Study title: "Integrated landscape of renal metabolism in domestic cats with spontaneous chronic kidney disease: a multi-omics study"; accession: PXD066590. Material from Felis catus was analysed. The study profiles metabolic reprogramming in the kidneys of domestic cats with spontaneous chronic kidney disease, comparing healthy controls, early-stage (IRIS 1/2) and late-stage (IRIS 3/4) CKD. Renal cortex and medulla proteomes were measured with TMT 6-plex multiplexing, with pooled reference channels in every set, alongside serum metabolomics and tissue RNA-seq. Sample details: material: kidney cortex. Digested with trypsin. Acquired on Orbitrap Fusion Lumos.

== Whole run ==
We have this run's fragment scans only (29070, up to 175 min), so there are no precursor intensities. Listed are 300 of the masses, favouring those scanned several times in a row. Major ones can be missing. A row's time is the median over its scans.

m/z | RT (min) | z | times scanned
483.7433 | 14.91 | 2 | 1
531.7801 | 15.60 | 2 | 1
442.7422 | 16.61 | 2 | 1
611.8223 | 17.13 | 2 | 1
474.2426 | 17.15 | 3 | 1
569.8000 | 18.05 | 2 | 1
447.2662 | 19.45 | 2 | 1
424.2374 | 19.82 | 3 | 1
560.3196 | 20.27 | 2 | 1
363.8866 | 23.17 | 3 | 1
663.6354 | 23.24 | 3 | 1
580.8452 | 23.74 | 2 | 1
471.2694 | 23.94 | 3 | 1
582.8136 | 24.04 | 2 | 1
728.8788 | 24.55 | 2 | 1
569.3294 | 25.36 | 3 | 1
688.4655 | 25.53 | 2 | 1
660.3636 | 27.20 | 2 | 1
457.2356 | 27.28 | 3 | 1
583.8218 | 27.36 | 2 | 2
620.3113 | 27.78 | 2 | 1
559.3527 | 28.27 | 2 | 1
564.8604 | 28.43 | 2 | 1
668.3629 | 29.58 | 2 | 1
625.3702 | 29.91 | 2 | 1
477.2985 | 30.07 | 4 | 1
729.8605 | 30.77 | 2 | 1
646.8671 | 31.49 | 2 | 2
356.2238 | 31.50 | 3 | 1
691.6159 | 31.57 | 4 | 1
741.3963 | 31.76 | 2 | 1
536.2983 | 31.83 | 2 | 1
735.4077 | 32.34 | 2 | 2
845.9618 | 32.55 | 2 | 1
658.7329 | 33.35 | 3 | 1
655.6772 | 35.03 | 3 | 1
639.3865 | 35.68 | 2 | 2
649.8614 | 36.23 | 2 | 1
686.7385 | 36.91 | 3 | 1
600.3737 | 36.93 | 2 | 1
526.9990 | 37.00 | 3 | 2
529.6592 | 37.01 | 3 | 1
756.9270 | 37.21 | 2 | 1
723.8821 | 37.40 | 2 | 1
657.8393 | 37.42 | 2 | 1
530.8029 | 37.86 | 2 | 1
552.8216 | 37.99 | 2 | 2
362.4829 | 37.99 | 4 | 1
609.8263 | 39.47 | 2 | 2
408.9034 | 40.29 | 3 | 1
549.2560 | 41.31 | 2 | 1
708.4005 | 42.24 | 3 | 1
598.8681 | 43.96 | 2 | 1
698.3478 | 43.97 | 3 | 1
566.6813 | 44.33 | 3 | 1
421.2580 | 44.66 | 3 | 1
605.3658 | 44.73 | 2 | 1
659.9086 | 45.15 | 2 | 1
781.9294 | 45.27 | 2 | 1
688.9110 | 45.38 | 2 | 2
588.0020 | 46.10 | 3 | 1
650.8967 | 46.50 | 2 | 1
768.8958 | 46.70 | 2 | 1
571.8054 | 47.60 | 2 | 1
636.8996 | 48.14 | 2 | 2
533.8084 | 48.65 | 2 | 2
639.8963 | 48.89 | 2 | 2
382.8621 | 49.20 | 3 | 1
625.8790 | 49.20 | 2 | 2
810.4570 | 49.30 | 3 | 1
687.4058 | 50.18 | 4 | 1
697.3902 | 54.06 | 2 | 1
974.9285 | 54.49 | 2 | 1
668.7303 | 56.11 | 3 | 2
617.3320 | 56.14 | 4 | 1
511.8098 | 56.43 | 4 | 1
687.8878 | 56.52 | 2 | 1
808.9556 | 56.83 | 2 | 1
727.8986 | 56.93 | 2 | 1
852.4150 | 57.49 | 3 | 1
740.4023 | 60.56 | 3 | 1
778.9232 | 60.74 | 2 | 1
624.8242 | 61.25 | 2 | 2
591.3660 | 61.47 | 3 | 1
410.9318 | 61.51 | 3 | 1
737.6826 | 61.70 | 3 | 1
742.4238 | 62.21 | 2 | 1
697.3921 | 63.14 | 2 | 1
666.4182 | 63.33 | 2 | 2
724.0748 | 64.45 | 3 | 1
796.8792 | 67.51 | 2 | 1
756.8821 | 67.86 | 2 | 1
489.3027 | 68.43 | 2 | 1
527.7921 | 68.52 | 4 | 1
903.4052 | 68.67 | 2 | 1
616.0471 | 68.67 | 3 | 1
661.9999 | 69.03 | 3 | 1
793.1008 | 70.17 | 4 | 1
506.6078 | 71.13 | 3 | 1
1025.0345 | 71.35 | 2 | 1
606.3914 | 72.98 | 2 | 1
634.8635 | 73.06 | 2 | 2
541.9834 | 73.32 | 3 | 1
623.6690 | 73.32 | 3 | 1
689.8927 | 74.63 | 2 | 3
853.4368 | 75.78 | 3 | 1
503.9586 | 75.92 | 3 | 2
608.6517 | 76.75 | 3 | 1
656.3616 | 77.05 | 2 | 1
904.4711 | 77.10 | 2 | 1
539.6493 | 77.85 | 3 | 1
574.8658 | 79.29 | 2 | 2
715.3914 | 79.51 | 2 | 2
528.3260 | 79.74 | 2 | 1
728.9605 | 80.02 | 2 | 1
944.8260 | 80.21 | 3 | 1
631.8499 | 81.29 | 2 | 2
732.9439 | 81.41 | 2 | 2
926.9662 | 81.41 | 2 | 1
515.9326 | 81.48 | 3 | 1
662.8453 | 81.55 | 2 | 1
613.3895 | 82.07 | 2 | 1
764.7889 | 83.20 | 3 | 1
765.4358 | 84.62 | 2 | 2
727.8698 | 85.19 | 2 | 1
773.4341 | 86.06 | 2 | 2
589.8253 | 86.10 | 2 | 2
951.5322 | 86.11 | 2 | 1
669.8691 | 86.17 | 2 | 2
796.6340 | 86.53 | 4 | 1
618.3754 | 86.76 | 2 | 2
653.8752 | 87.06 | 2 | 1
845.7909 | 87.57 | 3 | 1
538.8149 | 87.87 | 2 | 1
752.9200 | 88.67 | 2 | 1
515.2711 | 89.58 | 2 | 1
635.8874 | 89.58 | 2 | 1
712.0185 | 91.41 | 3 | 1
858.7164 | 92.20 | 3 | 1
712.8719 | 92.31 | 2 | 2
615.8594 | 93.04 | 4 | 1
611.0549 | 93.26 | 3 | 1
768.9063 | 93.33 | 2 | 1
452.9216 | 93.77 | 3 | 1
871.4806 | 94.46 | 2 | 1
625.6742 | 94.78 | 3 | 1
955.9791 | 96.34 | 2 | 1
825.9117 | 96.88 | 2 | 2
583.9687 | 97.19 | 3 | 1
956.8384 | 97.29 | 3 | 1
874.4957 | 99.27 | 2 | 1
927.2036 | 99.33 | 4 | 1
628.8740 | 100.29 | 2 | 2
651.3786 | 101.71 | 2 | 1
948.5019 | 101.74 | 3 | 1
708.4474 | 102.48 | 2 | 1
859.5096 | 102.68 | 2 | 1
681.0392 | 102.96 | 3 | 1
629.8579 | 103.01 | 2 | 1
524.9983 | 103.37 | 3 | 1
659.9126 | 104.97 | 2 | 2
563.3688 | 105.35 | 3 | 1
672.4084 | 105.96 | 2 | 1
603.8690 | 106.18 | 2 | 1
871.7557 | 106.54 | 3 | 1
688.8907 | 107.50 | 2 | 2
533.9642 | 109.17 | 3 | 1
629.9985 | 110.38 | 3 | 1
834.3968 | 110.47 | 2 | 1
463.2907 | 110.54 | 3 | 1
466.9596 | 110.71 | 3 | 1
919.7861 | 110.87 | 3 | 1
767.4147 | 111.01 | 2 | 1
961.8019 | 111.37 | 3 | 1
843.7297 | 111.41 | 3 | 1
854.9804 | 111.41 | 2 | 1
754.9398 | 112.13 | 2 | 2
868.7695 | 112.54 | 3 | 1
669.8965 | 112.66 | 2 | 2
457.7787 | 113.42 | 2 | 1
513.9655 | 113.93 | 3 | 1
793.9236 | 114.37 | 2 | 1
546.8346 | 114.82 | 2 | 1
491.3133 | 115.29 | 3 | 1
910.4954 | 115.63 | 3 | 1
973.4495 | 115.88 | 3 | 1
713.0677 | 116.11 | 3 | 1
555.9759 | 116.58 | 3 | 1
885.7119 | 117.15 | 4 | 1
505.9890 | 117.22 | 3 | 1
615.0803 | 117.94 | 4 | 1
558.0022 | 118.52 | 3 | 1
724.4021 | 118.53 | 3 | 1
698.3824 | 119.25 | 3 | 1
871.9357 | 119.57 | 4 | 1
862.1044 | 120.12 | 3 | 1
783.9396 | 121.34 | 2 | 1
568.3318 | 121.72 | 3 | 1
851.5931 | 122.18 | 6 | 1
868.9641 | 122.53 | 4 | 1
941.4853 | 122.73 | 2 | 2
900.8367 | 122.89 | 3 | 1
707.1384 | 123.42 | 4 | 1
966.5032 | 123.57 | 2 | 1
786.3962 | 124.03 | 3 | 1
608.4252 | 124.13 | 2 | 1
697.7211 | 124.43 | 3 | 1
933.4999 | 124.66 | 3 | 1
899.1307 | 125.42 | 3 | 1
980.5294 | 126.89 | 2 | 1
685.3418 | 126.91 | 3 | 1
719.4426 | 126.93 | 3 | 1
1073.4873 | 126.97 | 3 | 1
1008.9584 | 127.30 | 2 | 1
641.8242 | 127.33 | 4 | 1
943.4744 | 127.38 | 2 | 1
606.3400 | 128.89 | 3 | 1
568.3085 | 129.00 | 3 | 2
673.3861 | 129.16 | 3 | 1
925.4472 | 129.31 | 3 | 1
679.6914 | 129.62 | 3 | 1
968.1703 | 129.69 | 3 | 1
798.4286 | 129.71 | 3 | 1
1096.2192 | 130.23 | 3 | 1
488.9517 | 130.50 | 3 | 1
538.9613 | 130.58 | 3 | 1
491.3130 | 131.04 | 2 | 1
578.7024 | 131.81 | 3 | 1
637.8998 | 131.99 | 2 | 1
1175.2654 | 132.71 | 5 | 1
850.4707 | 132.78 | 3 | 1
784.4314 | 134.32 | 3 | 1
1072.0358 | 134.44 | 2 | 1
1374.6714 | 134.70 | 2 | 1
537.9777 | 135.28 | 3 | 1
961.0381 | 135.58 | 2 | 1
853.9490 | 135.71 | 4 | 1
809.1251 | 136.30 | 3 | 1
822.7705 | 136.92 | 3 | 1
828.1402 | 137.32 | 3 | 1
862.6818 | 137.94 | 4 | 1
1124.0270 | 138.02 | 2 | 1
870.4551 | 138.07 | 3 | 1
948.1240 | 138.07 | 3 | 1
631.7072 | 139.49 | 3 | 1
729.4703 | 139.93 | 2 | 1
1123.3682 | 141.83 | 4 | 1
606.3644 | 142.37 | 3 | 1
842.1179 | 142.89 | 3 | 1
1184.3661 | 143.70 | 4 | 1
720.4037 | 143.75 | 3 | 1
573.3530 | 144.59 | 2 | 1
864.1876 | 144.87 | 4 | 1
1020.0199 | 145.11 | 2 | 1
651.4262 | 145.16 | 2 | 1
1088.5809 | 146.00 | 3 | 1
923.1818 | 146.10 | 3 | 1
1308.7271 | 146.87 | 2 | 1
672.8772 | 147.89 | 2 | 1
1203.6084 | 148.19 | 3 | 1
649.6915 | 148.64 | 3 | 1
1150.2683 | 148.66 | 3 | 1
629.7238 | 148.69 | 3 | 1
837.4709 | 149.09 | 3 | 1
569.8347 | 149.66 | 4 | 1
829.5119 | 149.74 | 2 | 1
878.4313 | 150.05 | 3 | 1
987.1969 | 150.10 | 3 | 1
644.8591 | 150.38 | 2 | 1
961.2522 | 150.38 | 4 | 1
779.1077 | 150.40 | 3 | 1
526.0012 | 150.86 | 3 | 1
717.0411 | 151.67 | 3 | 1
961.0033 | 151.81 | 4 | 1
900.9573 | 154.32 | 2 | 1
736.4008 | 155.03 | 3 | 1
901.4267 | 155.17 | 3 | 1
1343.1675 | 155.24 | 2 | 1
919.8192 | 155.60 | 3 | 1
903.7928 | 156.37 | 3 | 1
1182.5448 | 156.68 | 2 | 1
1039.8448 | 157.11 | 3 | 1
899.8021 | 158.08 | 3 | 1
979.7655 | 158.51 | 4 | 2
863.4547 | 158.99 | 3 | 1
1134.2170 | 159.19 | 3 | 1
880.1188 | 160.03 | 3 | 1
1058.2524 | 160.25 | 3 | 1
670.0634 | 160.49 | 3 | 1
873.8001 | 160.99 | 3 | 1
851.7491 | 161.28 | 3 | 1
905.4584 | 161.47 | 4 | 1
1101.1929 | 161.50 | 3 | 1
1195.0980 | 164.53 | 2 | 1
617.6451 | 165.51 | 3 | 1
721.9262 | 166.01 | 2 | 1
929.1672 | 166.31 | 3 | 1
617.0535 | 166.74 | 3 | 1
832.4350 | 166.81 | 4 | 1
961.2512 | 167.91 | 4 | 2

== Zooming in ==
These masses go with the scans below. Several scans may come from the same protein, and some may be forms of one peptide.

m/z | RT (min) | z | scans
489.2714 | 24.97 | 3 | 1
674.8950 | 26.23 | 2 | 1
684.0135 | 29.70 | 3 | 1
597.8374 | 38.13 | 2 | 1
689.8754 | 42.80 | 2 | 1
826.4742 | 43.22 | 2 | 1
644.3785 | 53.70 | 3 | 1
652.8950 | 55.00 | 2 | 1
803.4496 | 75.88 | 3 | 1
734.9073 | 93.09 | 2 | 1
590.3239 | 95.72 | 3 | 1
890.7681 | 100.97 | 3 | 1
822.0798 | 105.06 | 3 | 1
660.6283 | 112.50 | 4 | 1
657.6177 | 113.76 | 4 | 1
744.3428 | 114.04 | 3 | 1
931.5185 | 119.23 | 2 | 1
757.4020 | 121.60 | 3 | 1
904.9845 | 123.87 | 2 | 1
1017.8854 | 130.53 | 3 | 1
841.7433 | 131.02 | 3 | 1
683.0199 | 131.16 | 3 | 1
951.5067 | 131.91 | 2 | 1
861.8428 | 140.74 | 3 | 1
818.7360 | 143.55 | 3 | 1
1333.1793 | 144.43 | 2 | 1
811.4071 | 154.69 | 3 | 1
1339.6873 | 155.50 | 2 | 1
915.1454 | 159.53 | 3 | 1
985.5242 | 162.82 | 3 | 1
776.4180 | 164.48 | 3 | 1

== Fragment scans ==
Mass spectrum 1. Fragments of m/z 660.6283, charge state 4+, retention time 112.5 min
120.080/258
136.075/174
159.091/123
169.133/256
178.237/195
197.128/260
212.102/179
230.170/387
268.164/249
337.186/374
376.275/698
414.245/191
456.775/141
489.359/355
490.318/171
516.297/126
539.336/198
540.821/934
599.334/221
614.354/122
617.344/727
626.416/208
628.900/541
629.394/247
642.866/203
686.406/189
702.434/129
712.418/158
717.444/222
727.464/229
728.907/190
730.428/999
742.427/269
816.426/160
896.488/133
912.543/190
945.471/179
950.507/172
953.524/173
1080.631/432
Peptide candidates:
1. (+229.16)-AAGSTIPVASVATGFPAGQTHLK(+229.16) (0.99)
Protein: deoxyribose-phosphate aldolase (DERA, A0ABI7Z4I7)
Marked peaks: F immonium (120.080) | internal PV-CO (169.133) | internal PV (197.128) | cleaved tag (230.170) | internal PVA (268.164) | y1 (376.275) | y6 2+ (456.775) | y2 (489.359) | b4 (516.297) | y8 2+ (540.821) | b5-H2O (599.334) | y9 2+ (614.354) | b5 (617.344) | y3 (626.416) | y10 2+ (642.866) | a6 (702.434) | b6-H2O (712.418) | y4 (727.464) | y12 2+ (728.907) | b6 (730.428) | y6 (912.543) | y8 (1080.631)

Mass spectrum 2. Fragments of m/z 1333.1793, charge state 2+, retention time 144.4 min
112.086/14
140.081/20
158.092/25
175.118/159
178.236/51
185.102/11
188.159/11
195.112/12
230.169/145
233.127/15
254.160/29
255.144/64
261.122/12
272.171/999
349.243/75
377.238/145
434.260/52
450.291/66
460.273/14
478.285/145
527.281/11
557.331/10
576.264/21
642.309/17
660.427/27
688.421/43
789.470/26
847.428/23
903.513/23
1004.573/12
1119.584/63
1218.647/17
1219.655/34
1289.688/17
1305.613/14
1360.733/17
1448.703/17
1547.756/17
Peptide candidates:
1. (+229.16)-FTPLTNTDVAAGLC(+57.02)QPYLSDPR (0.99)
Protein: D-amino-acid oxidase (DAO, A0ABI8ACL7)
Marked peaks: R-NH3 immonium (112.086) | y1-NH3 (158.092) | y1 (175.118) | cleaved tag (230.169) | internal PY-CO (233.127) | y2-H2O (254.160) | y2-NH3 (255.144) | internal PY (261.122) | y2 (272.171) | a1 (349.243) | b1 (377.238) | a2 (450.291) | b2-H2O (460.273) | b2 (478.285) | internal PLTNT (527.281) | b3-H2O (557.331) | internal PYLSD (576.264) | internal PLTNTD (642.309) | a4 (660.427) | b4 (688.421) | b5 (789.470) | y7 (847.428) | b6 (903.513) | b8 (1119.584) | b9 (1218.647) | b10 (1289.688) | y11 (1305.613) | b11 (1360.733)

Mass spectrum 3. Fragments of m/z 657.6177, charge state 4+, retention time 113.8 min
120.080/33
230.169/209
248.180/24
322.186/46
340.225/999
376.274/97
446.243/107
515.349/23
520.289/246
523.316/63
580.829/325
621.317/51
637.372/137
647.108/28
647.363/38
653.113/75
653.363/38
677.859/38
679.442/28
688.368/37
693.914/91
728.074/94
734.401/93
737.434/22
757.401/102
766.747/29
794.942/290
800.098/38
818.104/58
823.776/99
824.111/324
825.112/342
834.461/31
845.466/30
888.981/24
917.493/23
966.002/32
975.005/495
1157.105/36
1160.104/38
Peptide candidates:
1. (+229.16)-TDLEK(+229.16)DIISDTSGDFRK(+229.16) (0.99)
Protein: Annexin (ANXA2, A0ABI8A2I2)
Marked peaks: F immonium (120.080) | cleaved tag (230.169) | y3 2+ (340.225) | y1 (376.274) | b2 (446.243) | y2-NH3 (515.349) | y7 2+ (520.289) | b5 2+ (523.316) | b6 2+ (580.829) | y9 2+ (621.317) | b7 2+ (637.372) | y13 3+ (647.363) | prec-H2O 4+ (653.113) | prec-NH3 4+ (653.363) | y10 2+ (677.859) | y3 (679.442) | b4 (688.368) | b8 2+ (693.914) | y15 3+ (728.074) | y11 2+ (734.401) | b9 2+ (737.434) | b10 2+ (794.942) | y5-NH3 (834.461) | b11 2+ (845.466) | b12 2+ (888.981) | b13 2+ (917.493) | b14-H2O 2+ (966.002) | b14 2+ (975.005)

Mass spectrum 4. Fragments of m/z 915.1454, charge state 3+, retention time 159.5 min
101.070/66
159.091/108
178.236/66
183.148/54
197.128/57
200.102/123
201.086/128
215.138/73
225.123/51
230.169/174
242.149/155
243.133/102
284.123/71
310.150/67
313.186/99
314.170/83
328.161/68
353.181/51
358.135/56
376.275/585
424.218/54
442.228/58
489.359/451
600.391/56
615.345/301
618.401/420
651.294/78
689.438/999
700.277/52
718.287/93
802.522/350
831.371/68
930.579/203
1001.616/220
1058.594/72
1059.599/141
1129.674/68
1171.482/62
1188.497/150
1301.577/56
Peptide candidates:
1. LEGDSTDLNDQIAELQAQIAELK(+229.16) (0.99)
Protein: Myosin-9 (MYH9, A0ABI7YXZ1)
Marked peaks: Q immonium (101.070) | internal QA (200.102) | internal AE (201.086) | a2 (215.138) | b2-H2O (225.123) | cleaved tag (230.169) | internal QI (242.149) | b2 (243.133) | internal QIA (313.186) | internal IAE (314.170) | internal QAQ (328.161) | internal NDQ (358.135) | y1 (376.275) | internal QIAE (442.228) | y2 (489.359) | y3-H2O (600.391) | y3 (618.401) | y4 (689.438) | b7-H2O (700.277) | b7 (718.287) | y5 (802.522) | b8 (831.371) | y6 (930.579) | y7 (1001.616) | y8 (1129.674) | b11-NH3 (1171.482) | b11 (1188.497) | b12 (1301.577)

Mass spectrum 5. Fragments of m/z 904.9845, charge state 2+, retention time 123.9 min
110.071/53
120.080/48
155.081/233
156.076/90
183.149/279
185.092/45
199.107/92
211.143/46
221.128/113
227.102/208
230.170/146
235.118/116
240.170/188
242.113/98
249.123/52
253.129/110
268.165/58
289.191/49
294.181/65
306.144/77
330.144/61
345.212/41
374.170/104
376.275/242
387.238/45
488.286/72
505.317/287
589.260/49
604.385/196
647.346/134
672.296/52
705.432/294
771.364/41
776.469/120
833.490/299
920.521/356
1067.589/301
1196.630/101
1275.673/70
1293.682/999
Peptide candidates:
1. TFGPIPEFSGATVEK(+229.16) (0.99)
Protein: L-gulonate 3-dehydrogenase (CRYL1, A0ABI7YSW0)
Marked peaks: F immonium (120.080) | internal GP (155.081) | internal PI-CO (183.149) | internal PE-CO (199.107) | internal PI (211.143) | a2 (221.128) | internal PE (227.102) | cleaved tag (230.170) | b2 (249.123) | internal GPI (268.165) | b3 (306.144) | internal PEF (374.170) | y1 (376.275) | y2-NH3 (488.286) | y2 (505.317) | internal PEFSGA (589.260) | y3 (604.385) | y10 2+ (647.346) | y4 (705.432) | y5 (776.469) | y6 (833.490) | y7 (920.521) | y8 (1067.589) | y9 (1196.630) | y10-H2O (1275.673) | y10 (1293.682)

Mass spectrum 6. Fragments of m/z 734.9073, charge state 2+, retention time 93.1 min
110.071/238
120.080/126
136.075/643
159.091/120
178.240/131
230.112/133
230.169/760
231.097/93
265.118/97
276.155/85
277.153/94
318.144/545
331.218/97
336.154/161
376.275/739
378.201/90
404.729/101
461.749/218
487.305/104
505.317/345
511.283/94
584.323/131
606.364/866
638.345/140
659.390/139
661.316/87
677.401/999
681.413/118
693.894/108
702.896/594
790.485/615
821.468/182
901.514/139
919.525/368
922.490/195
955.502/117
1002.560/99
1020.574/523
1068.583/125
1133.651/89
Peptide candidates:
1. ATYLTELATEK(+229.16) (0.99)
Protein: Short/branched chain specific acyl-CoA dehydrogenase, mitochondrial (ACADSB, A0ABI7X857)
Marked peaks: Y immonium (136.075) | cleaved tag (230.169) | internal TE (231.097) | internal TY (265.118) | internal YL (277.153) | b3-H2O (318.144) | b3 (336.154) | y1 (376.275) | internal TYL (378.201) | y2-H2O (487.305) | y2 (505.317) | y3 (606.364) | y4-H2O (659.390) | b6-H2O (661.316) | y4 (677.401) | y5 (790.485) | y6-H2O (901.514) | y6 (919.525) | y7-H2O (1002.560) | y7 (1020.574) | y8 (1133.651)

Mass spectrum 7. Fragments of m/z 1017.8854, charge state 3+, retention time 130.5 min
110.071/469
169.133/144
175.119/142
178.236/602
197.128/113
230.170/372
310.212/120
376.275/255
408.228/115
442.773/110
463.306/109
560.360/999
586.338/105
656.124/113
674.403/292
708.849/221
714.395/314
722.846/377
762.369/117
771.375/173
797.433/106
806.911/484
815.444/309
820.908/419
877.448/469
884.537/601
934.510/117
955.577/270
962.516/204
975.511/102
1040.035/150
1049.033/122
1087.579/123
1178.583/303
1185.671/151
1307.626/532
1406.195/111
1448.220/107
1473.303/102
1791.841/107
Peptide candidates:
1. (+229.16)-DQLQTFSEEHPVLLTEAPLNPSK(+229.16) (0.99)
Protein: a variant or close relative of Actin related protein 1A (ACTR1A, A0ABI7XAL7)
Marked peaks: H immonium (110.071) | internal PV-CO (169.133) | internal PV (197.128) | cleaved tag (230.170) | internal PVL (310.212) | y1 (376.275) | y6 2+ (442.773) | y2 (463.306) | y3 (560.360) | b3 (586.338) | y4 (674.403) | b4 (714.395) | b10 2+ (722.846) | b11-H2O 2+ (762.369) | b11 2+ (771.375) | b5-H2O (797.433) | b5 (815.444) | b12 2+ (820.908) | b13 2+ (877.448) | y6 (884.537) | y7 (955.577) | b6 (962.516) | b15-H2O 2+ (975.511) | b16-H2O 2+ (1040.035) | b16 2+ (1049.033) | b8 (1178.583) | y9 (1185.671) | b9 (1307.626)

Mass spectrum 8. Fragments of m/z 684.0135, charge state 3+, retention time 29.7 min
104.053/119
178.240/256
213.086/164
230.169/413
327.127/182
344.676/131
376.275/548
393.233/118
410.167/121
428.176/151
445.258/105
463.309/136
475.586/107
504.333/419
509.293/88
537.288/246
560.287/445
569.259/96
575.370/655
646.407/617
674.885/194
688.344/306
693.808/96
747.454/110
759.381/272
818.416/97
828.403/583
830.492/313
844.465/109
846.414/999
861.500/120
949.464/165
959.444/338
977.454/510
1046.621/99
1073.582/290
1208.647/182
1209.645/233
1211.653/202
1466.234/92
Peptide candidates:
1. (+229.16)-NTDQASMPDNTAAQK(+229.16) (0.99)
Protein: Myosin-9 (MYH9, A0ABI7YXZ1)
Marked peaks: M immonium (104.053) | internal PD (213.086) | cleaved tag (230.169) | internal PDN (327.127) | y1 (376.275) | internal PDNT (428.176) | b2 (445.258) | y2 (504.333) | y8 2+ (537.288) | b3 (560.287) | y3 (575.370) | y4 (646.407) | b4 (688.344) | y5 (747.454) | b5 (759.381) | a6 (818.416) | b6-H2O (828.403) | y6-NH3 (844.465) | b6 (846.414) | y6 (861.500) | a7 (949.464) | b7-H2O (959.444) | b7 (977.454) | y8 (1073.582)

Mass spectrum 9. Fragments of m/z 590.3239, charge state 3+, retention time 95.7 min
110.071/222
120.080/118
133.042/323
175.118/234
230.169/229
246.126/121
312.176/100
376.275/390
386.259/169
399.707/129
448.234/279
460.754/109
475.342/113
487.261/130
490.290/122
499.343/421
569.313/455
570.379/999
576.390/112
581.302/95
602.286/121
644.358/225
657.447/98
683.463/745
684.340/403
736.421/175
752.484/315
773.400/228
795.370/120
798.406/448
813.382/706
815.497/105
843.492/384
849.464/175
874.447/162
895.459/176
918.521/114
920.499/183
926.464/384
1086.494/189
Peptide candidates:
1. (+229.16)-GVIALC(+57.02)IEDGSIHR (0.99)
Protein: Succinate dehydrogenase [ubiquinone] flavoprotein subunit, mitochondrial (SDHA, A0ABI7VTC6)
Marked peaks: H immonium (110.071) | C(cam) immonium (133.042) | y1 (175.118) | cleaved tag (230.169) | y2 (312.176) | b2 (386.259) | b3 (499.343) | y5 (569.313) | b4 (570.379) | b5 (683.463) | y6 (684.340) | y7-H2O (795.370) | y7 (813.382) | a6 (815.497) | b6 (843.492) | y8 (926.464) | y9 (1086.494)

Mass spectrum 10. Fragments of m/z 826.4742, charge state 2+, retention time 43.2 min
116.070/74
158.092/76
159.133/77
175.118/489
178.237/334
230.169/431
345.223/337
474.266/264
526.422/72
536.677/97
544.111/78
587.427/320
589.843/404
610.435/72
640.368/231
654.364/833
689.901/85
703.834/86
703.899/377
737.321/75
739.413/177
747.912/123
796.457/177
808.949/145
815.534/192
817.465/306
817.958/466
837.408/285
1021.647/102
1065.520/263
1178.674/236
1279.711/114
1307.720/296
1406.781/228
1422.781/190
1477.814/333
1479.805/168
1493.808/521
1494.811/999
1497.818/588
Peptide candidates:
1. (+229.16)-K(+229.16)VESFEEVAR (0.99)
Protein: D-amino-acid oxidase (DAO, A0ABI8ACL7)
Marked peaks: y1-NH3 (158.092) | y1 (175.118) | cleaved tag (230.169) | y3 (345.223) | y4 (474.266) | b1 (587.427) | b6 2+ (589.843) | b7 2+ (654.364) | b8 2+ (703.899) | b9 2+ (739.413) | b3 (815.534) | prec-H2O 2+ (817.465) | prec-NH3 2+ (817.958) | y7 (837.408) | y9 (1065.520) | b6 (1178.674) | b7 (1307.720) | b8 (1406.781) | b9 (1477.814)

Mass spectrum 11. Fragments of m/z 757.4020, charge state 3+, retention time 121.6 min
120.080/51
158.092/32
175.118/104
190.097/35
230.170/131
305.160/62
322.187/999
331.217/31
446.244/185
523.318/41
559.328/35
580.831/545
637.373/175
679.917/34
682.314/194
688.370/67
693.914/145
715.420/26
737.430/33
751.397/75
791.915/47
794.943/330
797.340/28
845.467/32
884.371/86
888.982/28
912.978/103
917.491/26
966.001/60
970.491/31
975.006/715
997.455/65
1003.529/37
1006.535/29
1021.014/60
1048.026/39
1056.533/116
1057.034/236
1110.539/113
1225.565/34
Relative to scan 3, the neutral mass is about 357.26 Da lighter. Recurring here: that scan's b7 2+, b8 2+, b9 2+, b10 2+, b11 2+, b12 2+, b13 2+ and b14 2+. Shifted by that mass: scan 3's y3 to 322.187 (y2 here).
Peptide candidates:
1. (+229.16)-TDLEK(+229.16)DIISDTSGDFR (0.99)
Protein: Annexin (ANXA2, A0ABI8A2I2)
Marked peaks: F immonium (120.080) | y1-NH3 (158.092) | y1 (175.118) | cleaved tag (230.170) | y2-NH3 (305.160) | y2 (322.187) | b1 (331.217) | b2 (446.244) | b5 2+ (523.318) | b3 (559.328) | b6 2+ (580.831) | b7 2+ (637.373) | y6 (682.314) | b4 (688.370) | b8 2+ (693.914) | internal DLEK(+229.16) (715.420) | b9 2+ (737.430) | prec-H2O 3+ (751.397) | y12 2+ (791.915) | b10 2+ (794.943) | y7 (797.340) | b11 2+ (845.467) | y8 (884.371) | b12 2+ (888.982) | y14 2+ (912.978) | b13 2+ (917.491) | b14-H2O 2+ (966.001) | y15 2+ (970.491) | b14 2+ (975.006) | y9 (997.455) | y10 (1110.539) | y11 (1225.565)

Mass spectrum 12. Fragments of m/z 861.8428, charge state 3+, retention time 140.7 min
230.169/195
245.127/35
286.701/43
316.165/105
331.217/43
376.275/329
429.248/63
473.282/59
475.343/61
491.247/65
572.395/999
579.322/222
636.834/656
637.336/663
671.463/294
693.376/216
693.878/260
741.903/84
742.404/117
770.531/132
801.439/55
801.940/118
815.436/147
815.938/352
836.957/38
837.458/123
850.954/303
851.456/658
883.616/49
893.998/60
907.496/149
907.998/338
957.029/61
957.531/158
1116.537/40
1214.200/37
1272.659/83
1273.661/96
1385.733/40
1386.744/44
Peptide candidates:
1. (+229.16)-TC(+57.02)PK(+229.16)PDDLPFAIVVPVK(+229.16) (0.99)
Protein: Beta-2-glycoprotein 1 (APOH, A0ABI7X0V5)
Marked peaks: cleaved tag (230.169) | internal PF (245.127) | y3 2+ (286.701) | internal PFA (316.165) | b1 (331.217) | y1 (376.275) | internal LPFA (429.248) | b4 2+ (473.282) | y2 (475.343) | b2 (491.247) | y3 (572.395) | b6 2+ (579.322) | b7 2+ (636.834) | b7 2+ iso1 (637.336) | y4 (671.463) | b8 2+ (693.376) | b8 2+ iso1 (693.878) | b9 2+ (741.903) | b9 2+ iso1 (742.404) | y5 (770.531) | b10 2+ (815.436) | b11 2+ (850.954) | y6 (883.616) | b12 2+ (907.496) | b13 2+ (957.029) | b7 (1272.659) | b7 iso1 (1273.661) | b8 (1385.733) | b8 iso1 (1386.744)

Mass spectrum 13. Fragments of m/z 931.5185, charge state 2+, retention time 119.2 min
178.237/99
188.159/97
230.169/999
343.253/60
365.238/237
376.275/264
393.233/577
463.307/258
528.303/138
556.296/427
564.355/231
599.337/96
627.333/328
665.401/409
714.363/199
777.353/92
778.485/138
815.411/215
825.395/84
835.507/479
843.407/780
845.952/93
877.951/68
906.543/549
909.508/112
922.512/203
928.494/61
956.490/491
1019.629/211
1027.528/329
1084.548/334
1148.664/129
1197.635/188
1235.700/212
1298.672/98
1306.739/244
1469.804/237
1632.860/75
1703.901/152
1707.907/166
Peptide candidates:
1. (+229.16)-YYASEIAGLTTSK(+229.16) (0.99)
Protein: Short/branched chain specific acyl-CoA dehydrogenase, mitochondrial (ACADSB, A0ABI7X857)
Marked peaks: cleaved tag (230.169) | a1 (365.238) | y1 (376.275) | b1 (393.233) | y2 (463.307) | a2 (528.303) | b2 (556.296) | y3 (564.355) | a3 (599.337) | b3 (627.333) | y4 (665.401) | b4 (714.363) | y5 (778.485) | a5 (815.411) | b5-H2O (825.395) | y6 (835.507) | b5 (843.407) | y7 (906.543) | prec-H2O 2+ (922.512) | a6 (928.494) | b6 (956.490) | y8 (1019.629) | b7 (1027.528) | b8 (1084.548) | y9 (1148.664) | b9 (1197.635) | y10 (1235.700) | b10 (1298.672) | y11 (1306.739) | y12 (1469.804)

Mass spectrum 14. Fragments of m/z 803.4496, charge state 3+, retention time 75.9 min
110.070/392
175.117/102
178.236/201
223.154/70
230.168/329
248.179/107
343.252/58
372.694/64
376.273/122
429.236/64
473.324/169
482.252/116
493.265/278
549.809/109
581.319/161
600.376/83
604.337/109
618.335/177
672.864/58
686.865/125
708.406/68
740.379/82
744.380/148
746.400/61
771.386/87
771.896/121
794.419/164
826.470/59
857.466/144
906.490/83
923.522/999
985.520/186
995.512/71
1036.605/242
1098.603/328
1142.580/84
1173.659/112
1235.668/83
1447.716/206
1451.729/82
Peptide candidates:
1. (+229.16)-DHVYLQLHHLPPEQLAIR (0.99)
Protein: Succinate dehydrogenase [ubiquinone] flavoprotein subunit, mitochondrial (SDHA, A0ABI7VTC6)
Marked peaks: H immonium (110.070) | y1 (175.117) | cleaved tag (230.168) | b4 2+ (372.694) | b5 2+ (429.236) | b2 (482.252) | b6 2+ (493.265) | b7 2+ (549.809) | b3 (581.319) | y5 (600.376) | b8 2+ (618.335) | b9 2+ (686.865) | b4 (744.380) | y7 (826.470) | b5 (857.466) | y8-NH3 (906.490) | y8 (923.522) | b6 (985.520) | y9 (1036.605) | b7 (1098.603) | y10 (1173.659) | b8 (1235.668)

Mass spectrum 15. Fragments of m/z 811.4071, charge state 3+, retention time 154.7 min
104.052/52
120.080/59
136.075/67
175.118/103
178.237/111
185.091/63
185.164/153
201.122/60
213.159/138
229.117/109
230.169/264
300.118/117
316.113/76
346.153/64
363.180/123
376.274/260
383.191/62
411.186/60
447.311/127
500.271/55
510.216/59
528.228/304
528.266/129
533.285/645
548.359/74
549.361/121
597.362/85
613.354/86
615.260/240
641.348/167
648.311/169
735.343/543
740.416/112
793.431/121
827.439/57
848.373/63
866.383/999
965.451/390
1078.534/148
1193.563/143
Peptide candidates:
1. LVEEGIVSPSDLDLVMSDGLGMR (0.99)
Protein: L-gulonate 3-dehydrogenase (CRYL1, A0ABI7YSW0)
Marked peaks: M immonium (104.052) | y1 (175.118) | internal SP (185.091) | a2 (185.164) | internal VE-CO (201.122) | b2 (213.159) | internal VE (229.117) | internal PSD (300.118) | internal EEG (316.113) | y3-NH3 (346.153) | y3 (363.180) | a5 (500.271) | internal PSDLD (528.228) | b5 (528.266) | y5 (533.285) | a6 (613.354) | b6 (641.348) | y6 (648.311) | y7 (735.343) | b7 (740.416) | y8-H2O (848.373) | y8 (866.383) | y9 (965.451) | y10 (1078.534) | y11 (1193.563)

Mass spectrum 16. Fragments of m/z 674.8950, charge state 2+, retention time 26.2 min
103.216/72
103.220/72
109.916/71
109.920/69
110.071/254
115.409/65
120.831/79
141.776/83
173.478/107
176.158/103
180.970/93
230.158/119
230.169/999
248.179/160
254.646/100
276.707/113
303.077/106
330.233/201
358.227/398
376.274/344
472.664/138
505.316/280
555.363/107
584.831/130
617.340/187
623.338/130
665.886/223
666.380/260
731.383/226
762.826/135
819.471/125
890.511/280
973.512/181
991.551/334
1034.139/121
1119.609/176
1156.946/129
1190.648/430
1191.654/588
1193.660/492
Peptide candidates:
1. (+229.16)-QTASNLEK(+229.16) (0.99)
Protein: Myosin-9 (MYH9, A0ABI7YXZ1)
Marked peaks: cleaved tag (230.169) | a1 (330.233) | b1 (358.227) | y1 (376.274) | y2 (505.316) | b4 (617.340) | prec-H2O 2+ (665.886) | prec-NH3 2+ (666.380) | b5 (731.383) | y5 (819.471) | y6 (890.511) | b7 (973.512) | y7 (991.551)

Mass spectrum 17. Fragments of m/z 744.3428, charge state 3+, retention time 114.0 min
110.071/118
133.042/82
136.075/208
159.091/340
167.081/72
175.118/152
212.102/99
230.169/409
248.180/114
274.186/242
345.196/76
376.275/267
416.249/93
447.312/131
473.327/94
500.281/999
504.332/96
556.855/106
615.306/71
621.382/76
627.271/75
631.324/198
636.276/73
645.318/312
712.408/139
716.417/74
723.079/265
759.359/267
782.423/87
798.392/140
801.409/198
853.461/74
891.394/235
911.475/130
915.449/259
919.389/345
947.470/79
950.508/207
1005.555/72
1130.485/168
Peptide candidates:
1. (+229.16)-WNDNC(+57.02)PNWNSVDPEVR (0.99)
Protein: Calpain-2 catalytic subunit (CAPN2, A0ABI7WJN4)
Marked peaks: C(cam) immonium (133.042) | W immonium (159.091) | y1 (175.118) | internal PN (212.102) | cleaved tag (230.169) | y2 (274.186) | b1 (416.249) | y4 (500.281) | y5 (615.306) | b3 (645.318) | b4 (759.359) | y7 (801.409) | a5 (891.394) | y8 (915.449) | b5 (919.389) | b7 (1130.485)

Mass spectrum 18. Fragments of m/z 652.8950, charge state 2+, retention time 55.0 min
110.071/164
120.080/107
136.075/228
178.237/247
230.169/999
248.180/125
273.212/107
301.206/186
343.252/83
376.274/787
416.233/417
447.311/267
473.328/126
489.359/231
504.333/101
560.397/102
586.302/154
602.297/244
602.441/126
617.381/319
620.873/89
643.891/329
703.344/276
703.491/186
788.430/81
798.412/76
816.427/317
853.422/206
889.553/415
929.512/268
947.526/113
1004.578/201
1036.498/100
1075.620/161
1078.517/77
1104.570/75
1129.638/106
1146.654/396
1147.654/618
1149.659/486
Peptide candidates:
1. (+229.16)-ADGETILK(+229.16) (0.99)
Protein: PABS domain-containing protein (SMS, A0ABI7VXD0)
Marked peaks: cleaved tag (230.169) | a1 (273.212) | b1 (301.206) | y1 (376.274) | b2 (416.233) | y2 (489.359) | b4 (602.297) | y3 (602.441) | prec-H2O 2+ (643.891) | b5 (703.344) | y4 (703.491) | a6 (788.430) | b6-H2O (798.412) | b6 (816.427) | y6 (889.553) | b7 (929.512) | y7 (1004.578)

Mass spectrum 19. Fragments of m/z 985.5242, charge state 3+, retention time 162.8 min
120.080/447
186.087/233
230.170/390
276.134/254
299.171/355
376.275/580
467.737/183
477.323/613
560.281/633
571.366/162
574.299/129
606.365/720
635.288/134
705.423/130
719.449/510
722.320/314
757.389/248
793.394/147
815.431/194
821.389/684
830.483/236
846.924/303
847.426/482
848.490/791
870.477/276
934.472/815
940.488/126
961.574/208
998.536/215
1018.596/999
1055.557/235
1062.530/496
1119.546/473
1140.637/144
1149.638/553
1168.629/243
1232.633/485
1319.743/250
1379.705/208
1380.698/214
Peptide candidates:
1. (+229.16)-M(+15.99)EESVIQGLFQQGLMGIEIETK(+229.16) (0.99)
Protein: Short/branched chain specific acyl-CoA dehydrogenase, mitochondrial (ACADSB, A0ABI7X857)
Marked peaks: F immonium (120.080) | internal QG (186.087) | cleaved tag (230.170) | internal FQ (276.134) | internal IQG (299.171) | y1 (376.275) | y2 (477.323) | y3 (606.365) | b3 (635.288) | y4 (719.449) | b4 (722.320) | b5-CH4SO (757.389) | a5 (793.394) | b5 (821.389) | y5-H2O (830.483) | y5 (848.490) | b6-CH4SO (870.477) | b6 (934.472) | y6 (961.574) | b7-CH4SO (998.536) | y7 (1018.596) | b8-CH4SO (1055.557) | b7 (1062.530) | b8 (1119.546) | y8 (1149.638) | b9 (1232.633) | y10 (1319.743) | b10 (1379.705) | b10 iso1 (1380.698)

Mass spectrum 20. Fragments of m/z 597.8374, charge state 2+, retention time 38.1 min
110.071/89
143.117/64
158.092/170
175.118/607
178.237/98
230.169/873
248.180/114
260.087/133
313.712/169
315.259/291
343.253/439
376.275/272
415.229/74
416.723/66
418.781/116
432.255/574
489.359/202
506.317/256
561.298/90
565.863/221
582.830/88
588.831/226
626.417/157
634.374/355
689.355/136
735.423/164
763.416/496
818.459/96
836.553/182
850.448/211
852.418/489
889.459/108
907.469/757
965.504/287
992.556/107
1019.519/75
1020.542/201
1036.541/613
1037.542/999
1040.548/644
Peptide candidates:
1. (+229.16)-LYQESGIR (0.99)
Protein: Solute carrier family 25 member 20 (SLC25A20, A0ABI8AT07)
Marked peaks: y1-NH3 (158.092) | y1 (175.118) | cleaved tag (230.169) | a1 (315.259) | b1 (343.253) | y4-NH3 (415.229) | y4 (432.255) | b2 (506.317) | y5 (561.298) | prec-H2O 2+ (588.831) | b3 (634.374) | y6 (689.355) | a4 (735.423) | b4 (763.416) | b5 (850.448) | y7 (852.418) | b6-H2O (889.459) | b6 (907.469)

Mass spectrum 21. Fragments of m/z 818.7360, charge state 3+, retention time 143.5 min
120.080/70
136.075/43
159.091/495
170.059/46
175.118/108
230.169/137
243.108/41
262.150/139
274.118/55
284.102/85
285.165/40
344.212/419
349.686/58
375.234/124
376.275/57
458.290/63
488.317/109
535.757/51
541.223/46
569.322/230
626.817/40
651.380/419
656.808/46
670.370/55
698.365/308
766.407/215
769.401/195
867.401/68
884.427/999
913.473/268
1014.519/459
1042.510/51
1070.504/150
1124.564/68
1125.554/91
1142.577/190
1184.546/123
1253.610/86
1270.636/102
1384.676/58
Peptide candidates:
1. (+229.16)-NPQEADWNQQTFDYLLSR (0.99)
Protein: D-amino-acid oxidase (DAO, A0ABI8ACL7)
Marked peaks: F immonium (120.080) | Y immonium (136.075) | W immonium (159.091) | y1 (175.118) | cleaved tag (230.169) | internal NQ (243.108) | y2 (262.150) | b1 (344.212) | y3 (375.234) | y4 (488.317) | internal PQEAD (541.223) | b3 (569.322) | y10-H2O 2+ (626.817) | y5 (651.380) | a4 (670.370) | b4 (698.365) | y6 (766.407) | b5 (769.401) | b6-NH3 (867.401) | b6 (884.427) | y7 (913.473) | y8 (1014.519) | a7 (1042.510) | b7 (1070.504) | y9-H2O (1124.564) | y9-NH3 (1125.554) | y9 (1142.577) | b8 (1184.546) | y10-NH3 (1253.610) | y10 (1270.636) | y11 (1384.676)

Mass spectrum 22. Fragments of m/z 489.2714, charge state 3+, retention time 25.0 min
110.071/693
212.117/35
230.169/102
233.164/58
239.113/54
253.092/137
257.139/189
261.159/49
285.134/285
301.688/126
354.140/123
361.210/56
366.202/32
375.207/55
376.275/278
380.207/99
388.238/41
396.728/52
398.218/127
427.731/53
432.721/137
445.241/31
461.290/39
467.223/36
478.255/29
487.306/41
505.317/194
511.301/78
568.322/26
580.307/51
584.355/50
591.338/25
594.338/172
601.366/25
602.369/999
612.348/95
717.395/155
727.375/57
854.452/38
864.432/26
Peptide candidates:
1. HFIITHDPEK(+229.16) (0.99)
Protein: D-amino-acid oxidase (DAO, A0ABI8ACL7)
Marked peaks: H immonium (110.071) | cleaved tag (230.169) | internal FI-CO (233.164) | internal TH (239.113) | internal HD (253.092) | a2 (257.139) | internal FI (261.159) | b2 (285.134) | y3 2+ (301.688) | internal THD (354.140) | b6-H2O 2+ (366.202) | b6 2+ (375.207) | y1 (376.275) | b3-H2O (380.207) | b3 (398.218) | y5 2+ (427.731) | b7 2+ (432.721) | internal ITHD (467.223) | y6 2+ (478.255) | y2-H2O (487.306) | y2 (505.317) | b4 (511.301) | y3-H2O (584.355) | y8 2+ (591.338) | b5-H2O (594.338) | y3 (602.369) | b5 (612.348) | y4 (717.395) | y5 (854.452) | b7 (864.432)

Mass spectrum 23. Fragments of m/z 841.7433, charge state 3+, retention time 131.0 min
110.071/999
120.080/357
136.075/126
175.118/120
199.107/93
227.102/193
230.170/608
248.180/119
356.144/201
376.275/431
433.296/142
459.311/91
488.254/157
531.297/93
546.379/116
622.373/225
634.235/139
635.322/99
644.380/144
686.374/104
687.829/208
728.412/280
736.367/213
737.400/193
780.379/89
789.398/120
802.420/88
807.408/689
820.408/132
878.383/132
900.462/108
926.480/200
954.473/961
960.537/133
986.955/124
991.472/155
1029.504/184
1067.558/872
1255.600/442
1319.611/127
Peptide candidates:
1. (+229.16)-EEFTAFLHPEEYDYM(+15.99)K(+229.16) (0.99)
Protein: Calumenin (CALU, A0ABI7WYY8)
Marked peaks: H immonium (110.071) | F immonium (120.080) | Y immonium (136.075) | internal PE-CO (199.107) | internal PE (227.102) | cleaved tag (230.170) | internal PEE (356.144) | y1 (376.275) | y2-CH4SO (459.311) | b2 (488.254) | y3-CH4SO (622.373) | internal PEEYD (634.235) | b3 (635.322) | y3 (686.374) | b4 (736.367) | y4-CH4SO (737.400) | b11 2+ (780.379) | b5-H2O (789.398) | b5 (807.408) | prec-CH4SO 3+ (820.408) | y5-CH4SO (900.462) | a6 (926.480) | b6 (954.473) | y6-CH4SO (1029.504) | b7 (1067.558) | y8-CH4SO (1255.600) | y8 (1319.611)

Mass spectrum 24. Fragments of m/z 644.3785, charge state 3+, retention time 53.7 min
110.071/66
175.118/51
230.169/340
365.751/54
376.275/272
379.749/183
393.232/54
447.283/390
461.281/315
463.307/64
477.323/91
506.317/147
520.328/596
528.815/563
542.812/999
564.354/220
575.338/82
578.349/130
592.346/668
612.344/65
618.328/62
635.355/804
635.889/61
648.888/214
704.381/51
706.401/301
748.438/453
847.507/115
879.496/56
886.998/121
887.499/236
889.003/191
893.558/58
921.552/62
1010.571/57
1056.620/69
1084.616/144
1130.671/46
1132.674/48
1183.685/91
Peptide candidates:
1. (+229.16)-K(+229.16)GNYYVIN(+0.98)GSK(+229.16) (0.99)
Protein: Short/branched chain specific acyl-CoA dehydrogenase, mitochondrial (ACADSB, A0ABI7X857)
Marked peaks: cleaved tag (230.169) | y1 (376.275) | b3 2+ (379.749) | b4 2+ (461.281) | y2 (463.307) | y3 (520.328) | b5 2+ (542.812) | b6 2+ (592.346) | y4-NH3 (618.328) | y4 (635.355) | b7 2+ (648.888) | b8 2+ (706.401) | y5 (748.438) | y6 (847.507) | a4 (893.558) | b4 (921.552) | y7 (1010.571) | a5 (1056.620) | b5 (1084.616) | b6 (1183.685)

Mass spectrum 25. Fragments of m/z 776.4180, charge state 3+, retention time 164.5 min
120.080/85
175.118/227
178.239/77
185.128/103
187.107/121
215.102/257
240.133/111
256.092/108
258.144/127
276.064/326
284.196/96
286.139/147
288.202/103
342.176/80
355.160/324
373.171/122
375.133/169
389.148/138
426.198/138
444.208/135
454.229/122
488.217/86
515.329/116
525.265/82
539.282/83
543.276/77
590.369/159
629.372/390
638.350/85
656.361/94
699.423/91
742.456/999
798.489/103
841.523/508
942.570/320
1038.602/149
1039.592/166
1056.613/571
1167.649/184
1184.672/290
Peptide candidates:
1. VDASVALVC(+57.02)DLQNTVINNLIR (0.99)
Protein: Short/branched chain specific acyl-CoA dehydrogenase, mitochondrial (ACADSB, A0ABI7X857)
Marked peaks: y1 (175.118) | internal AL (185.128) | a2 (187.107) | b2 (215.102) | a3 (258.144) | internal C(+57.02)D (276.064) | internal VAL (284.196) | b3 (286.139) | y2 (288.202) | internal INN (342.176) | b4-H2O (355.160) | b4 (373.171) | internal VC(+57.02)D (375.133) | internal C(+57.02)DL (389.148) | b5-H2O (454.229) | internal LVC(+57.02)D (488.217) | y4 (515.329) | b6-H2O (525.265) | b6 (543.276) | y5 (629.372) | b7-H2O (638.350) | b7 (656.361) | y6 (742.456) | y7 (841.523) | y8 (942.570) | y9-H2O (1038.602) | y9-NH3 (1039.592) | y9 (1056.613) | y10-NH3 (1167.649) | y10 (1184.672)

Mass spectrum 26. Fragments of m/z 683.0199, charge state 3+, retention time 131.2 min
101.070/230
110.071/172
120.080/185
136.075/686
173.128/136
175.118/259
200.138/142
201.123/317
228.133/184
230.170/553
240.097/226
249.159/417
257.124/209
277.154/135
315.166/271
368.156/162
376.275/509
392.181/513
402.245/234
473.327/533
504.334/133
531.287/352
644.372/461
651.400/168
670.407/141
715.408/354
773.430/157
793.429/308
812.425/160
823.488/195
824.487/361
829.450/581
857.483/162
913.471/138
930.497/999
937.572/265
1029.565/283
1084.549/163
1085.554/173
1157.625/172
Peptide candidates:
1. LYDIEQQQVTNALENIR (0.99)
Protein: L-gulonate 3-dehydrogenase (CRYL1, A0ABI7YSW0)
Marked peaks: Q immonium (101.070) | Y immonium (136.075) | internal VT-CO (173.128) | y1 (175.118) | internal QV-CO (200.138) | internal VT (201.123) | internal QV (228.133) | a2 (249.159) | internal QQ (257.124) | b2 (277.154) | internal VTN (315.166) | b3 (392.181) | y3 (402.245) | y4 (531.287) | y5 (644.372) | y6 (715.408) | y7-NH3 (812.425) | y7 (829.450) | y8-NH3 (913.471) | y8 (930.497) | y9 (1029.565) | y10 (1157.625)

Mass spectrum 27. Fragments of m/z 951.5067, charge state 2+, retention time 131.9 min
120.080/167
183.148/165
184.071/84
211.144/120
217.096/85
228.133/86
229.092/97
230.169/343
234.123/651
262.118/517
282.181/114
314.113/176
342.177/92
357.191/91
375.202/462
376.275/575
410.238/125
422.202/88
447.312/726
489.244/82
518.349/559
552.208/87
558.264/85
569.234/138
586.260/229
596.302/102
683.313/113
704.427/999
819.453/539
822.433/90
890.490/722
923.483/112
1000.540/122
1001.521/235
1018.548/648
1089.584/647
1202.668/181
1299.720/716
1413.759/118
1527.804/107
Peptide candidates:
1. NFINNPLAQADWAAK(+229.16) (0.99)
Protein: Myosin-9 (MYH9, A0ABI7YXZ1)
Marked peaks: F immonium (120.080) | internal PL-CO (183.148) | internal PL (211.144) | internal IN (228.133) | internal NN (229.092) | cleaved tag (230.169) | a2 (234.123) | b2 (262.118) | internal PLA (282.181) | internal INN (342.177) | b3-H2O (357.191) | b3 (375.202) | y1 (376.275) | internal PLAQ (410.238) | y2 (447.312) | b4 (489.244) | y3 (518.349) | b5-NH3 (586.260) | internal PLAQAD (596.302) | b6-NH3 (683.313) | y4 (704.427) | y5 (819.453) | y6 (890.490) | y7-H2O (1000.540) | y7-NH3 (1001.521) | y7 (1018.548) | y8 (1089.584) | y9 (1202.668) | y10 (1299.720) | y11 (1413.759) | y12 (1527.804)

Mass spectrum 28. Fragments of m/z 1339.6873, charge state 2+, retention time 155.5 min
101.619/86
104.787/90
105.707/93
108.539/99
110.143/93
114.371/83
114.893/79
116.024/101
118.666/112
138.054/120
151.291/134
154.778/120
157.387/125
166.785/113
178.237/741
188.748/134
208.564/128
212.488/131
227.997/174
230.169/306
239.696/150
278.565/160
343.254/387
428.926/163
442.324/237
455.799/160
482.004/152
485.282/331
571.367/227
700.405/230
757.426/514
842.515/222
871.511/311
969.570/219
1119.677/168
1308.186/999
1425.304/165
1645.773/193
Peptide candidates:
1. (+229.16)-LVEEGIVSPSDLDLVM(+15.99)SDGLGMR at M+1 (0.45)
2. (+229.16)-LVEEGIVSPSDLDLVMSDGLGM(+15.99)R at M+1 (0.40)
The doubt is over which residue is modified.
Protein: L-gulonate 3-dehydrogenase (CRYL1, A0ABI7YSW0)
Marked peaks (best match): cleaved tag (230.169) | b1 (343.254) | b2 (442.324) | b3 (571.367) | b4 (700.405) | b5 (757.426) | b7 (969.570)

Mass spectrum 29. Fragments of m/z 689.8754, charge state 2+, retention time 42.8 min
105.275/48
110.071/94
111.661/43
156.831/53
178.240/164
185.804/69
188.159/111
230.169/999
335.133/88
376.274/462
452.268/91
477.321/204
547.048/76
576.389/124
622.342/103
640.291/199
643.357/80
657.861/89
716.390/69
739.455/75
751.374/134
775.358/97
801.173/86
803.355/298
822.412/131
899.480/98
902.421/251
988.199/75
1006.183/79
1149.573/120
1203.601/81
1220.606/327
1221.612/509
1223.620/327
Peptide candidates:
1. (+229.16)-SYC(+57.02)YVTK(+229.16) (0.99)
Protein: isopentenyl-diphosphate Delta-isomerase (IDI1, A0ABI7YN79)
Marked peaks: cleaved tag (230.169) | y1 (376.274) | a2 (452.268) | y2 (477.321) | y3 (576.389) | b3 (640.291) | y4 (739.455) | a4 (775.358) | b4 (803.355) | y5 (899.480) | b5 (902.421)

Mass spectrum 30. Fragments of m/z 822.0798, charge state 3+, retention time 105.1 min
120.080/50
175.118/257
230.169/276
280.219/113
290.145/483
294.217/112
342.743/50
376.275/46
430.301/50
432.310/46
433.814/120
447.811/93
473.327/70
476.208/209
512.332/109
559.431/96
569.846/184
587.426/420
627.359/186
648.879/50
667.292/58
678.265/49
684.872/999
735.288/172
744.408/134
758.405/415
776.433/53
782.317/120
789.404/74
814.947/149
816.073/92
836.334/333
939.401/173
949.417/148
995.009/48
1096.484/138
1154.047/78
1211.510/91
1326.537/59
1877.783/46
Peptide candidates:
1. (+229.16)-K(+229.16)PPLEDDDFLTGSDADDR (0.99)
Protein: Aspartate beta-hydroxylase (ASPH, A0ABI7WJA8)
Marked peaks: F immonium (120.080) | y1 (175.118) | cleaved tag (230.169) | y2 (290.145) | b1 2+ (294.217) | b2 2+ (342.743) | b4 2+ (447.811) | y4 (476.208) | b5 2+ (512.332) | a1 (559.431) | b6 2+ (569.846) | b1 (587.426) | b7 2+ (627.359) | internal PPLEDD (667.292) | y6 (678.265) | b8 2+ (684.872) | y7 (735.288) | b9 2+ (758.405) | b10 2+ (814.947) | prec-H2O 3+ (816.073) | y8 (836.334) | y17 2+ (939.401) | y9 (949.417) | b14 2+ (995.009) | y10 (1096.484) | y11 (1211.510) | y12 (1326.537) | y17 (1877.783)

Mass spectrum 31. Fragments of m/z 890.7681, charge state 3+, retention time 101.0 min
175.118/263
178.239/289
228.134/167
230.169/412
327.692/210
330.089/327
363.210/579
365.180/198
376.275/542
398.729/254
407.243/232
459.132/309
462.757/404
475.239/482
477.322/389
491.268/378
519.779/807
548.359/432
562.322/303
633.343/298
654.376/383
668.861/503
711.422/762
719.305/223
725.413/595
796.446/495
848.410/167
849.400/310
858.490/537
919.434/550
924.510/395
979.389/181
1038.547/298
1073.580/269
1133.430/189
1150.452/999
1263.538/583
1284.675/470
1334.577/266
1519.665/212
Peptide candidates:
1. (+229.16)-SHTVAAQGGINAALGNMEEDNWR (0.99)
Protein: Succinate dehydrogenase [ubiquinone] flavoprotein subunit, mitochondrial (SDHA, A0ABI7VTC6)
Marked peaks: y1 (175.118) | internal IN (228.134) | cleaved tag (230.169) | b4 2+ (327.692) | b5 2+ (363.210) | b6 2+ (398.729) | b7 2+ (462.757) | y3 (475.239) | b8 2+ (491.268) | b9 2+ (519.779) | b11 2+ (633.343) | b4 (654.376) | b12 2+ (668.861) | y5 (719.305) | b5 (725.413) | b6 (796.446) | b7 (924.510) | y7 (979.389) | b9 (1038.547) | y9-NH3 (1133.430) | y9 (1150.452) | y10 (1263.538) | y11 (1334.577) | y13 (1519.665)

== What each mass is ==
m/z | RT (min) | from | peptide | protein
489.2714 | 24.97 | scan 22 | HFIITHDPEK(+229.16) | DAO
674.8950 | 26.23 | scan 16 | (+229.16)-QTASNLEK(+229.16) | MYH9
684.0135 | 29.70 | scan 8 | (+229.16)-NTDQASMPDNTAAQK(+229.16) | MYH9
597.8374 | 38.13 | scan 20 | (+229.16)-LYQESGIR | SLC25A20
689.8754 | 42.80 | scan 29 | (+229.16)-SYC(+57.02)YVTK(+229.16) | IDI1
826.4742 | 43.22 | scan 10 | (+229.16)-K(+229.16)VESFEEVAR | DAO
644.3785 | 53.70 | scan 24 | (+229.16)-K(+229.16)GNYYVIN(+0.98)GSK(+229.16) | ACADSB
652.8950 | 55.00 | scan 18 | (+229.16)-ADGETILK(+229.16) | SMS
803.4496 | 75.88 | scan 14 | (+229.16)-DHVYLQLHHLPPEQLAIR | SDHA
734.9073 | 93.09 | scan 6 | ATYLTELATEK(+229.16) | ACADSB
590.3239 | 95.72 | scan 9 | (+229.16)-GVIALC(+57.02)IEDGSIHR | SDHA
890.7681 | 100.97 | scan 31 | (+229.16)-SHTVAAQGGINAALGNMEEDNWR | SDHA
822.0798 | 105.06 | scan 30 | (+229.16)-K(+229.16)PPLEDDDFLTGSDADDR | ASPH
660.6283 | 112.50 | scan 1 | (+229.16)-AAGSTIPVASVATGFPAGQTHLK(+229.16) | DERA
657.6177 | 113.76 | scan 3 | (+229.16)-TDLEK(+229.16)DIISDTSGDFRK(+229.16) | ANXA2
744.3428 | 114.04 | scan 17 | (+229.16)-WNDNC(+57.02)PNWNSVDPEVR | CAPN2
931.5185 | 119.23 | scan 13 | (+229.16)-YYASEIAGLTTSK(+229.16) | ACADSB
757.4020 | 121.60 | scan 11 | (+229.16)-TDLEK(+229.16)DIISDTSGDFR | ANXA2
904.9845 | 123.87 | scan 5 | TFGPIPEFSGATVEK(+229.16) | CRYL1
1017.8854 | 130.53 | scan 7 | (+229.16)-DQLQTFSEEHPVLLTEAPLNPSK(+229.16) | a variant or close relative of ACTR1A
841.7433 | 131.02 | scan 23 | (+229.16)-EEFTAFLHPEEYDYM(+15.99)K(+229.16) | CALU
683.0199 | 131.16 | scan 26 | LYDIEQQQVTNALENIR | CRYL1
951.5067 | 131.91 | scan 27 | NFINNPLAQADWAAK(+229.16) | MYH9
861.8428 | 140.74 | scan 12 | (+229.16)-TC(+57.02)PK(+229.16)PDDLPFAIVVPVK(+229.16) | APOH
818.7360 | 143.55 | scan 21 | (+229.16)-NPQEADWNQQTFDYLLSR | DAO
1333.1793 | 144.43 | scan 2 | (+229.16)-FTPLTNTDVAAGLC(+57.02)QPYLSDPR | DAO
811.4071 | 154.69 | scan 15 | LVEEGIVSPSDLDLVMSDGLGMR | CRYL1
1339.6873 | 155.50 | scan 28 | (+229.16)-LVEEGIVSPSDLDLVM(+15.99)SDGLGMR at M+1 (site uncertain) | CRYL1
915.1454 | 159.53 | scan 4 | LEGDSTDLNDQIAELQAQIAELK(+229.16) | MYH9
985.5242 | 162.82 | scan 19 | (+229.16)-M(+15.99)EESVIQGLFQQGLMGIEIETK(+229.16) | ACADSB
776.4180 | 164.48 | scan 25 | VDASVALVC(+57.02)DLQNTVINNLIR | ACADSB

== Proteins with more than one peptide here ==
- Scans 2, 10, 21 and 22: 4 peptides of D-amino-acid oxidase (DAO, A0ABI8ACL7). These scans cover residues 39-78, 163-172 and 312-321 of its 447 residues.
- Scans 3 and 11: 2 peptides of Annexin (ANXA2, A0ABI8A2I2). These scans cover residues 181-197 of its 367 residues.
- Scans 4, 8, 16 and 27: 4 peptides of Myosin-9 (MYH9, A0ABI7YXZ1). These scans cover residues 15-29, 359-373, 1074-1096 and 1455-1462 of its 1981 residues.
- Scans 5, 15, 26 and 28: 3 peptides of L-gulonate 3-dehydrogenase (CRYL1, A0ABI7YSW0). These scans cover residues 34-50, 209-231 and 265-279 of its 319 residues.
- Scans 6, 13, 19, 24 and 25: 5 peptides of Short/branched chain specific acyl-CoA dehydrogenase, mitochondrial (ACADSB, A0ABI7X857). These scans cover residues 125-146, 167-187, 196-206, 231-241 and 408-420 of its 468 residues.
- Scans 9, 14 and 31: 3 peptides of Succinate dehydrogenase [ubiquinone] flavoprotein subunit, mitochondrial (SDHA, A0ABI7VTC6). These scans cover residues 110-132, 245-258 and 374-391 of its 676 residues.